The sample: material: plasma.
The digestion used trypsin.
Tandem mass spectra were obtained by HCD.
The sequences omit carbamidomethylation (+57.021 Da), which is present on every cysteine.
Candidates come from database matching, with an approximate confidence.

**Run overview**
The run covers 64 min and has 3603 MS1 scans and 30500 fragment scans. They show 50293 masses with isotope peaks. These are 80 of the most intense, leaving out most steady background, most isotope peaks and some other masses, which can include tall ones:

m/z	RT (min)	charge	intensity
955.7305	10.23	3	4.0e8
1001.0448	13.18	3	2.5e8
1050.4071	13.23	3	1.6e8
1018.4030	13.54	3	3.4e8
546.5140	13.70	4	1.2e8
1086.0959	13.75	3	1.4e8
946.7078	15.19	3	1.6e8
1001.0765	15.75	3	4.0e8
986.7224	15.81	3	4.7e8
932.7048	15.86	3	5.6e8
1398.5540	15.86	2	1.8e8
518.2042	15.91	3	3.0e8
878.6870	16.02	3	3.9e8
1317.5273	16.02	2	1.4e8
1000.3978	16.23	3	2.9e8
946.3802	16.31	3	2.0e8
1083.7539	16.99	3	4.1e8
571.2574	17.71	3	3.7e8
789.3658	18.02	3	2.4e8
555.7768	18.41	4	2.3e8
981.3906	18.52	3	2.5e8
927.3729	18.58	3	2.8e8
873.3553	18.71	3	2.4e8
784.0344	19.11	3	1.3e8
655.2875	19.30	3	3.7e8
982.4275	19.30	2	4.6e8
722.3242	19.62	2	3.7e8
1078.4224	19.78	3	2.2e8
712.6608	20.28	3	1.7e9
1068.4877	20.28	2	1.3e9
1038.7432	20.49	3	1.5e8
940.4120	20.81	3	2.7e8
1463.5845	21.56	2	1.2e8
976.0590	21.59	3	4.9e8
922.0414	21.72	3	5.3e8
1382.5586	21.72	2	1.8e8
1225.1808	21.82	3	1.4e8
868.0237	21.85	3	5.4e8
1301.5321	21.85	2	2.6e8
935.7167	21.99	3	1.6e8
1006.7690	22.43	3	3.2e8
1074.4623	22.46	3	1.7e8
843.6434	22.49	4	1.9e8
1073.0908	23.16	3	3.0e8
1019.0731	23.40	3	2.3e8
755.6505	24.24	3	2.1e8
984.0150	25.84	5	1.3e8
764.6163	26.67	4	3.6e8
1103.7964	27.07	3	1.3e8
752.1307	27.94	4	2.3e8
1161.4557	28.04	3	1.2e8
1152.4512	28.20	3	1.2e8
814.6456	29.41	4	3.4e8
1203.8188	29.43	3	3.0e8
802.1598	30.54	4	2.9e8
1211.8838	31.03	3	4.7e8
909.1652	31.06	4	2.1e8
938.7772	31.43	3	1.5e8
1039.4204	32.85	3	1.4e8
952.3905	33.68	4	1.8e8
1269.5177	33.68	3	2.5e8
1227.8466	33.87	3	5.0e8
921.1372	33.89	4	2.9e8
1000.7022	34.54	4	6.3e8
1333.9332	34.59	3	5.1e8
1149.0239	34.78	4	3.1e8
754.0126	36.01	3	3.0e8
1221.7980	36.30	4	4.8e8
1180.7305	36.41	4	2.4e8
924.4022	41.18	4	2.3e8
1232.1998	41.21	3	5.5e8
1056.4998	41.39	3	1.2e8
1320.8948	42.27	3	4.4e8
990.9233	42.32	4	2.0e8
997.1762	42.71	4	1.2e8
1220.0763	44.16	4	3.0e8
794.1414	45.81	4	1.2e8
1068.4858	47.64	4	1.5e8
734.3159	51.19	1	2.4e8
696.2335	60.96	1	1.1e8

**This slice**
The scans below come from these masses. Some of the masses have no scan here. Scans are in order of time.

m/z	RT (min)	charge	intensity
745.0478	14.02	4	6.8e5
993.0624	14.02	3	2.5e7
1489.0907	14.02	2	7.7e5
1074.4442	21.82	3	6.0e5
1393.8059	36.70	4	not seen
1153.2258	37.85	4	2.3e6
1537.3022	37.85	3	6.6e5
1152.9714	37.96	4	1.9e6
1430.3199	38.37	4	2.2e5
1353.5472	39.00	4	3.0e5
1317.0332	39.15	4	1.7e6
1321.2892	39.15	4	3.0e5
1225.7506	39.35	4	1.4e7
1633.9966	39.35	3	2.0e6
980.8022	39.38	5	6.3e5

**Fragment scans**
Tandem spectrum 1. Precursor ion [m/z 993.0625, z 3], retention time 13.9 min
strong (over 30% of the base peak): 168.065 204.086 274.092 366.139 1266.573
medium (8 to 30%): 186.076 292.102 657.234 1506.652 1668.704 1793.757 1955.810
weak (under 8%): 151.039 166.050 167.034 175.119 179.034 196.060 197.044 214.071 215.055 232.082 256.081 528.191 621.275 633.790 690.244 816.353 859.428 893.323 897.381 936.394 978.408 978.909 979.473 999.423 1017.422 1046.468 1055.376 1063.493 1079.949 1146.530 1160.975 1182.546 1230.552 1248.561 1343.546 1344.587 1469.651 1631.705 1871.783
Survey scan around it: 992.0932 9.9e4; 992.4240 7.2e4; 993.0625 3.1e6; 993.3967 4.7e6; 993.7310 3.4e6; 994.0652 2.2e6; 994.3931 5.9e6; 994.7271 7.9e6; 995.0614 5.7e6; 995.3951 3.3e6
Assignment: N[Glycan:HexNAc4Hex5NeuAc1]GTAVCATNR
Match probability: 90%
Explained peaks: 168.07 ox HexNAc-2H2O | 175.12 y1 | 186.08 ox HexNAc-H2O | 204.09 ox HexNAc | 274.09 ox NeuAc-H2O | 292.10 ox NeuAc | 366.14 ox HexHexNAc | 528.19 ox Hex2HexNAc | 621.28 y5 | 633.79 Y1^2 | 657.23 ox HexHexNAcNeuAc | 816.35 Y3^2 | 897.38 Y4^2 | 978.41 Y5^2 | 978.91 Y5^2+i | 1063.49 Y0 | 1266.57 Y1 | 1469.65 Y2 | 1631.71 Y3 | 1793.76 Y4 | 1955.81 Y5

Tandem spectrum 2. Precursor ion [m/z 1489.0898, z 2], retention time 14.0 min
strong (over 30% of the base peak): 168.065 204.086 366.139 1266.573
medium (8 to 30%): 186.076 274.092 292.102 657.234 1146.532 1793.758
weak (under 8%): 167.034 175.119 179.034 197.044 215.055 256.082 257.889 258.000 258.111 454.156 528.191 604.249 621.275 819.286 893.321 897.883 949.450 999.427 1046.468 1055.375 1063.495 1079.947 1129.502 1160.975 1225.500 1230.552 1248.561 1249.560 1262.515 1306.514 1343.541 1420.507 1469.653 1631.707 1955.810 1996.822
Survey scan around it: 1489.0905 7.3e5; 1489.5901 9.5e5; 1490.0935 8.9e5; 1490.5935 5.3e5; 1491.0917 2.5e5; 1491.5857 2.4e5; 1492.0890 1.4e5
Assignment: N[Glycan:HexNAc4Hex5NeuAc1]GTAVCATNR
Match probability: 90%
Explained peaks: 168.07 ox HexNAc-2H2O | 175.12 y1 | 186.08 ox HexNAc-H2O | 204.09 ox HexNAc | 274.09 ox NeuAc-H2O | 292.10 ox NeuAc | 366.14 ox HexHexNAc | 528.19 ox Hex2HexNAc | 604.25 y5-NH3 | 621.28 y5 | 657.23 ox HexHexNAcNeuAc | 949.45 y9 | 1063.50 Y0 | 1266.57 Y1 | 1469.65 Y2 | 1631.71 Y3 | 1793.76 Y4 | 1955.81 Y5

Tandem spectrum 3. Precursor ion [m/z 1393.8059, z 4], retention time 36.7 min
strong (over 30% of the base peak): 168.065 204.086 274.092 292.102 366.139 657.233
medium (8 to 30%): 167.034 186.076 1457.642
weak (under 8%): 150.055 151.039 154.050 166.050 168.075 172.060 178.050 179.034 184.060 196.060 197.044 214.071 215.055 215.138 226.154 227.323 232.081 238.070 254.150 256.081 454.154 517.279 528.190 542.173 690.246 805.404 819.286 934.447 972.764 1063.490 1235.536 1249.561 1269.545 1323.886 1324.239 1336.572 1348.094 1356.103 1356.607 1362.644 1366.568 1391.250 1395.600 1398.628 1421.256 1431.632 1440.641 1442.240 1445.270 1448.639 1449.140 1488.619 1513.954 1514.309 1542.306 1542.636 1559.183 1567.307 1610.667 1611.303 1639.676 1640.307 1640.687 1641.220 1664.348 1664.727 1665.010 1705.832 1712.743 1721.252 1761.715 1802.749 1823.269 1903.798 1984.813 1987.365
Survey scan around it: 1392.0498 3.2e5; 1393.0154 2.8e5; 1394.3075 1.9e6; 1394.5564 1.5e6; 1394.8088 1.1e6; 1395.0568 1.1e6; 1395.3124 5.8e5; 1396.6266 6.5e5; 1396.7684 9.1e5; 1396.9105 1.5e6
Assignment: ELPGVCN[Glycan:HexNAc5Hex6NeuAc3]ETM[Oxidation]MALWEECKPCLK
Match probability: 90%
Explained peaks: 168.07 ox HexNAc-2H2O | 186.08 ox HexNAc-H2O | 204.09 ox HexNAc | 215.14 a2 | 226.15 internal-KP | 254.15 internal-PGV | 274.09 ox NeuAc-H2O | 292.10 ox NeuAc | 366.14 ox HexHexNAc | 517.28 y4 | 528.19 ox Hex2HexNAc | 657.23 ox HexHexNAcNeuAc | 805.40 y6 | 934.45 y7 | 1063.49 y8 | 1249.56 y9 | 1356.10 Y0^2 | 1356.61 Y0^2+i | 1362.64 y10 | 1398.63 b13-CH4SO | 1457.64 Y1^2 | 1559.18 Y2^2

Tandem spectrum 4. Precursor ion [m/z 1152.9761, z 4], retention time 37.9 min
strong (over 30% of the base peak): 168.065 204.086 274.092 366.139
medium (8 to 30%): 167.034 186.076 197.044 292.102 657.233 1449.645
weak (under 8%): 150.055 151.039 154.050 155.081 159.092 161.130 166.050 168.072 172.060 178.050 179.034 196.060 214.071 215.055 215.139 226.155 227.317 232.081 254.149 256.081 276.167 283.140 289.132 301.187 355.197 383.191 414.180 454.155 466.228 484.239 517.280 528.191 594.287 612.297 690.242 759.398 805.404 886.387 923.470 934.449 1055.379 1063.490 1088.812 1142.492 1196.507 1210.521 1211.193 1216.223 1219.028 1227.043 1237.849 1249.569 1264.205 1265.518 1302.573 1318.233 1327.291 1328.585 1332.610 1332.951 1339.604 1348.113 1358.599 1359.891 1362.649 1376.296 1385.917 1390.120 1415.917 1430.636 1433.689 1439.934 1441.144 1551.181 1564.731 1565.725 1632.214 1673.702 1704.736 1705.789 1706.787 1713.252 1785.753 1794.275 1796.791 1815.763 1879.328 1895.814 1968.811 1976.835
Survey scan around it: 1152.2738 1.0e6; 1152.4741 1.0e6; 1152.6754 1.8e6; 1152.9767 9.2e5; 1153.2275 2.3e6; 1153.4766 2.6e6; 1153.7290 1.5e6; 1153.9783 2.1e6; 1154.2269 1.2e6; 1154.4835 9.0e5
Assignment: ELPGVCN[Glycan:HexNAc4Hex5NeuAc1]ETMMALWEECKPCLK
Match probability: 90%
Explained peaks: 155.08 internal-PG | 159.09 immonium W | 168.07 ox HexNAc-2H2O | 186.08 ox HexNAc-H2O | 204.09 ox HexNAc | 215.14 a2 | 226.16 internal-KP | 254.15 internal-PGV | 274.09 ox NeuAc-H2O | 289.13 internal-CK | 292.10 ox NeuAc | 366.14 ox HexHexNAc | 414.18 internal-PGVC | 517.28 y4 | 528.19 ox Hex2HexNAc | 657.23 ox HexHexNAcNeuAc | 805.40 y6 | 934.45 y7 | 1063.49 y8 | 1142.49 Y4^3 | 1196.51 Y5^3 | 1227.04 y20^2 | 1249.57 y9 | 1348.11 Y0^2 | 1362.65 y10 | 1433.69 y11 | 1449.65 Y1^2 | 1551.18 Y2^2 | 1564.73 y12 | 1565.73 y12+i | 1632.21 Y3^2 | 1794.28 Y5^2

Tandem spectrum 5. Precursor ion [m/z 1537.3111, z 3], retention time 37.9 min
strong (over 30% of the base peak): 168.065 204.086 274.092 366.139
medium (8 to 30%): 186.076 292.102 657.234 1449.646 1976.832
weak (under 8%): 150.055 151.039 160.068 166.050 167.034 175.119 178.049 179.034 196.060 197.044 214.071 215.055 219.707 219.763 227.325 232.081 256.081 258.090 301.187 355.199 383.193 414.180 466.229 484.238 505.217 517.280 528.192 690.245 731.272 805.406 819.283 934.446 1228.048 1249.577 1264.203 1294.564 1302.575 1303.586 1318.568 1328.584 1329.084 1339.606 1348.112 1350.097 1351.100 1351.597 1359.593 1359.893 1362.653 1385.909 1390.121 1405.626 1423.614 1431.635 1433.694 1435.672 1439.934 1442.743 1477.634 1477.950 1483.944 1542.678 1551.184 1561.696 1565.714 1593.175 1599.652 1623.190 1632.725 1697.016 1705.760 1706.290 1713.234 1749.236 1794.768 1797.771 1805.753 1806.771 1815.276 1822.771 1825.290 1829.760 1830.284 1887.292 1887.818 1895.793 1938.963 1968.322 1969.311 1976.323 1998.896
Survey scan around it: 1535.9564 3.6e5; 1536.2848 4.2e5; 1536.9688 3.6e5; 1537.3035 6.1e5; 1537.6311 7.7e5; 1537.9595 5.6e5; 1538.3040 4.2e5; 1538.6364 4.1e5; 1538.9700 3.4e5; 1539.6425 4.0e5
Assignment: ELPGVCNETMMALWEECKPCLK carrying about 1915 Da of N-glycan of unsettled composition
Match probability: 90%
Explained peaks: 168.07 ox HexNAc-2H2O | 186.08 ox HexNAc-H2O | 204.09 ox HexNAc | 258.09 internal-PC | 366.14 ox HexHexNAc | 414.18 internal-PGVC | 517.28 y4 | 528.19 ox Hex2HexNAc | 805.41 y6 | 934.45 y7 | 1249.58 y9 | 1348.11 Y0^2 | 1362.65 y10 | 1433.69 y11 | 1449.65 Y1^2 | 1551.18 Y2^2 | 1632.73 b14 | 1713.23 Y4^2

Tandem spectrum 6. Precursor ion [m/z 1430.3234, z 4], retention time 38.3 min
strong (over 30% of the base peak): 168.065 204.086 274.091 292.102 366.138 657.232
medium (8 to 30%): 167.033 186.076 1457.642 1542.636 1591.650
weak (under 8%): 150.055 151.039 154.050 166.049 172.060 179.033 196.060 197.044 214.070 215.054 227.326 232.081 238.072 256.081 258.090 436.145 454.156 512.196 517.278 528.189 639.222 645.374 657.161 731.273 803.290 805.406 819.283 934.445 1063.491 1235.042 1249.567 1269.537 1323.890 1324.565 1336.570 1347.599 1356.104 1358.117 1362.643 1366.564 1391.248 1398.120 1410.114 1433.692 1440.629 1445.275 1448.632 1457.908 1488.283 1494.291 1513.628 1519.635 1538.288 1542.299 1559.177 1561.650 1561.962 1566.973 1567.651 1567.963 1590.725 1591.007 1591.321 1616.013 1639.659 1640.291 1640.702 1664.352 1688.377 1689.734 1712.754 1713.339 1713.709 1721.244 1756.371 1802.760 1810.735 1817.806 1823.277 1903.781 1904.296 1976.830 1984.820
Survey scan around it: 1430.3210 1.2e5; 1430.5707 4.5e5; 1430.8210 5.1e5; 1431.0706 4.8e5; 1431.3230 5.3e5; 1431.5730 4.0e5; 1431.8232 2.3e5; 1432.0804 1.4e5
Assignment: ELPGVCN[Glycan:HexNAc5Hex6Fuc1NeuAc3]ETM[Oxidation]MALWEECKPCLK
Match probability: 90%
Explained peaks: 168.07 ox HexNAc-2H2O | 186.08 ox HexNAc-H2O | 204.09 ox HexNAc | 258.09 internal-PC | 274.09 ox NeuAc-H2O | 292.10 ox NeuAc | 366.14 ox HexHexNAc | 512.20 ox HexHexNAcFuc | 517.28 y4 | 528.19 ox Hex2HexNAc | 645.37 y5 | 657.23 ox HexHexNAcNeuAc | 805.41 y6 | 934.45 y7 | 1063.49 y8 | 1235.04 y20^2 | 1249.57 y9 | 1356.10 Y0^2 | 1362.64 y10 | 1433.69 y11 | 1457.64 Y1^2 | 1559.18 Y2^2 | 1721.24 Y4^2

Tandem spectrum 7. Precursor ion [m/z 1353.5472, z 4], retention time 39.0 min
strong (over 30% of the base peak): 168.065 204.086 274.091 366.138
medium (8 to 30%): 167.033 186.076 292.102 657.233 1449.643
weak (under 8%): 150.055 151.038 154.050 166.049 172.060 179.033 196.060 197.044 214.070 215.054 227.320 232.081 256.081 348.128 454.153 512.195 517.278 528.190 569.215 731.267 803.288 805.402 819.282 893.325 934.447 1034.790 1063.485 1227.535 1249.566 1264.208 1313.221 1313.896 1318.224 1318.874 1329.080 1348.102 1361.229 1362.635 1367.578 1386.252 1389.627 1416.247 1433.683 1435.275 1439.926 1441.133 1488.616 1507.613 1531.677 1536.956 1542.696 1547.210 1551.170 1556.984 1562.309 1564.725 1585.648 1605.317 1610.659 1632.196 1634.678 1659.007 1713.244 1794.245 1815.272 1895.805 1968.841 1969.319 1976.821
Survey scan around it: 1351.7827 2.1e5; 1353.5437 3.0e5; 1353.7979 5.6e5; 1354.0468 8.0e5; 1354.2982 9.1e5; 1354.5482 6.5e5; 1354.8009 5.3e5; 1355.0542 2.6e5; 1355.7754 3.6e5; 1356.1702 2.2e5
Assignment: ELPGVCN[Glycan:HexNAc5Hex6Fuc1NeuAc2]ETMMALWEECKPCLK
Match probability: 90%
Explained peaks: 168.07 ox HexNAc-2H2O | 186.08 ox HexNAc-H2O | 204.09 ox HexNAc | 274.09 ox NeuAc-H2O | 292.10 ox NeuAc | 366.14 ox HexHexNAc | 512.20 ox HexHexNAcFuc | 517.28 y4 | 528.19 ox Hex2HexNAc | 657.23 ox HexHexNAcNeuAc | 805.40 y6 | 934.45 y7 | 1063.49 y8 | 1249.57 y9 | 1348.10 Y0^2 | 1433.68 y11 | 1449.64 Y1^2 | 1551.17 Y2^2 | 1564.73 y12 | 1632.20 Y3^2 | 1713.24 Y4^2 | 1794.25 Y5^2

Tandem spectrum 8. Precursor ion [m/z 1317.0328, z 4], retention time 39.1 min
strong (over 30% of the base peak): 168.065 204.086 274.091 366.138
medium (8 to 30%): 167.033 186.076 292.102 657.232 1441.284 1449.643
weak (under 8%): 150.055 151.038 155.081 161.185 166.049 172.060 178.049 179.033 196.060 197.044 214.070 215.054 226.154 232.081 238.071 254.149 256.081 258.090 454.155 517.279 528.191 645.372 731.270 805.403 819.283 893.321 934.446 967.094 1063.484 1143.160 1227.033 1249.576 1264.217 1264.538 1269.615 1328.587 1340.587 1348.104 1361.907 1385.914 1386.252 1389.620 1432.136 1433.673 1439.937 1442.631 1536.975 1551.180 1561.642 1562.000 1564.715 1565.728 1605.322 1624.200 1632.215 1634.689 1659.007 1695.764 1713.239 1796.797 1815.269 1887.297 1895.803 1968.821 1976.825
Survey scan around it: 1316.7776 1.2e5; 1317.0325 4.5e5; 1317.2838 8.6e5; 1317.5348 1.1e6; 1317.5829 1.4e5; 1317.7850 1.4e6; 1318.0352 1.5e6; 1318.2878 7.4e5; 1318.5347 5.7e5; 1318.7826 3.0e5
Assignment: ELPGVCN[Glycan:HexNAc5Hex6NeuAc2]ETMMALWEECKPCLK
Match probability: 90%
Explained peaks: 155.08 internal-PG | 168.07 ox HexNAc-2H2O | 186.08 ox HexNAc-H2O | 204.09 ox HexNAc | 226.15 internal-KP | 254.15 internal-PGV | 258.09 internal-PC | 274.09 ox NeuAc-H2O | 292.10 ox NeuAc | 366.14 ox HexHexNAc | 517.28 y4 | 528.19 ox Hex2HexNAc | 645.37 y5 | 657.23 ox HexHexNAcNeuAc | 805.40 y6 | 934.45 y7 | 1063.48 y8 | 1227.03 y20^2 | 1249.58 y9 | 1348.10 Y0^2 | 1433.67 y11 | 1449.64 Y1^2 | 1551.18 Y2^2 | 1564.72 y12 | 1565.73 y12+i | 1632.22 Y3^2 | 1695.76 y13 | 1713.24 Y4^2 | 1796.80 y14

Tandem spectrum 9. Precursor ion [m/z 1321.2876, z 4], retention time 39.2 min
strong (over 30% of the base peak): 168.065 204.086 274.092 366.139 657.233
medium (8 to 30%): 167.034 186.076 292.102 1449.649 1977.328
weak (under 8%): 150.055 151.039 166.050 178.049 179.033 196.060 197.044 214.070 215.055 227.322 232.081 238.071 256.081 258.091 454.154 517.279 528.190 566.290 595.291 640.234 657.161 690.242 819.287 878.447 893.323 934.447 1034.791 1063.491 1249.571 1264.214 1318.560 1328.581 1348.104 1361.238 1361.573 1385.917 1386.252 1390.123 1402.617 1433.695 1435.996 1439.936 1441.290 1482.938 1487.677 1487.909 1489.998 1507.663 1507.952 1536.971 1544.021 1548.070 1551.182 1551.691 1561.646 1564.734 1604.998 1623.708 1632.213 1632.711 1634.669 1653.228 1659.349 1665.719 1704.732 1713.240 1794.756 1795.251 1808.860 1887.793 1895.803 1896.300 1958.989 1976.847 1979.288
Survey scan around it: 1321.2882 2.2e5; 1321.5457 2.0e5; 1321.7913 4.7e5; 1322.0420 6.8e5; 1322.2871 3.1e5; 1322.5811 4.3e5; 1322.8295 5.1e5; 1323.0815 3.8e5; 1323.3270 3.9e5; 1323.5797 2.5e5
Assignment: ELPGVCNETMMALWEECKPCLK with an N-glycan of about 2587 Da, composition not settled
Match probability: 90%
Explained peaks: 168.07 ox HexNAc-2H2O | 186.08 ox HexNAc-H2O | 204.09 ox HexNAc | 258.09 internal-PC | 274.09 ox NeuAc-H2O | 292.10 ox NeuAc | 366.14 ox HexHexNAc | 517.28 y4 | 528.19 ox Hex2HexNAc | 657.23 ox HexHexNAcNeuAc | 934.45 y7 | 1063.49 y8 | 1249.57 y9 | 1348.10 Y0^2 | 1433.70 y11 | 1449.65 Y1^2 | 1551.18 Y2^2 | 1551.69 Y2^2+i | 1564.73 y12 | 1632.21 Y3^2 | 1632.71 b14 | 1713.24 Y4^2

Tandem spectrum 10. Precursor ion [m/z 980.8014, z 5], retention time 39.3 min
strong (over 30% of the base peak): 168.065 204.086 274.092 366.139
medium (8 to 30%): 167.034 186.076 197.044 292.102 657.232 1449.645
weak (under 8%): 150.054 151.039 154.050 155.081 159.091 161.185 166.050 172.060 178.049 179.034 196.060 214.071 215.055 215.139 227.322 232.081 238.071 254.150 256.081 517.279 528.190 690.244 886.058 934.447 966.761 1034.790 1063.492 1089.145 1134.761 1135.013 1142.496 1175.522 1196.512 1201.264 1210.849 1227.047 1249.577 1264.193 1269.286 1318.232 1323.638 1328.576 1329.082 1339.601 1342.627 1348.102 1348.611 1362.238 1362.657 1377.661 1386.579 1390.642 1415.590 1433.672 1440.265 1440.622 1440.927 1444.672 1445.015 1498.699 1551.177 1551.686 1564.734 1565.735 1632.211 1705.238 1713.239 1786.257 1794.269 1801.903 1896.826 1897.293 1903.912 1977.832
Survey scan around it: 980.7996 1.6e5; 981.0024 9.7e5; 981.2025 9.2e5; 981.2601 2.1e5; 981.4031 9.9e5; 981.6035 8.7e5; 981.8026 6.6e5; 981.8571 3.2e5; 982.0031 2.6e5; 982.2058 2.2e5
Assignment: ELPGVCN[Glycan:HexNAc4Hex5NeuAc2]ETMMALWEECKPCLK
Match probability: 90%
Explained peaks: 155.08 internal-PG | 159.09 immonium W | 168.07 ox HexNAc-2H2O | 186.08 ox HexNAc-H2O | 204.09 ox HexNAc | 215.14 a2 | 254.15 internal-PGV | 274.09 ox NeuAc-H2O | 292.10 ox NeuAc | 366.14 ox HexHexNAc | 517.28 y4 | 528.19 ox Hex2HexNAc | 657.23 ox HexHexNAcNeuAc | 934.45 y7 | 966.76 Y1^3 | 1063.49 y8 | 1142.50 Y4^3 | 1196.51 Y5^3 | 1227.05 y20^2 | 1249.58 y9 | 1348.10 Y0^2 | 1348.61 Y0^2+i | 1362.66 y10 | 1433.67 y11 | 1449.65 Y1^2 | 1551.18 Y2^2 | 1551.69 Y2^2+i | 1564.73 y12 | 1565.74 y12+i | 1632.21 Y3^2 | 1713.24 Y4^2 | 1794.27 Y5^2

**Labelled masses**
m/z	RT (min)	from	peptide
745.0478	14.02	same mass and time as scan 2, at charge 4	N[Glycan:HexNAc4Hex5NeuAc1]GTAVCATNR
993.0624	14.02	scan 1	N[Glycan:HexNAc4Hex5NeuAc1]GTAVCATNR
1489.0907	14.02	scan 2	N[Glycan:HexNAc4Hex5NeuAc1]GTAVCATNR
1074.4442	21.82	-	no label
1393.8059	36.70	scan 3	ELPGVCN[Glycan:HexNAc5Hex6NeuAc3]ETM[Oxidation]MALWEECKPCLK
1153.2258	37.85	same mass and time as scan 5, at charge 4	ELPGVCNETMMALWEECKPCLK carrying about 1915 Da of N-glycan of unsettled composition
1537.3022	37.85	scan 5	ELPGVCNETMMALWEECKPCLK plus an N-glycan near 1915 Da; its composition is open
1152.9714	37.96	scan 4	ELPGVCN[Glycan:HexNAc4Hex5NeuAc1]ETMMALWEECKPCLK
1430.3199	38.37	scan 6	ELPGVCN[Glycan:HexNAc5Hex6Fuc1NeuAc3]ETM[Oxidation]MALWEECKPCLK
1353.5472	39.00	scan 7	ELPGVCN[Glycan:HexNAc5Hex6Fuc1NeuAc2]ETMMALWEECKPCLK
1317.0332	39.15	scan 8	ELPGVCN[Glycan:HexNAc5Hex6NeuAc2]ETMMALWEECKPCLK
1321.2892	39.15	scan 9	ELPGVCNETMMALWEECKPCLK, glycosylated (about 2587 Da of glycan, composition uncertain)
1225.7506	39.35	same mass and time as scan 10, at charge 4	ELPGVCN[Glycan:HexNAc4Hex5NeuAc2]ETMMALWEECKPCLK
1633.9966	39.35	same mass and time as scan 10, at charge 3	ELPGVCN[Glycan:HexNAc4Hex5NeuAc2]ETMMALWEECKPCLK
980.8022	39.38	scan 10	ELPGVCN[Glycan:HexNAc4Hex5NeuAc2]ETMMALWEECKPCLK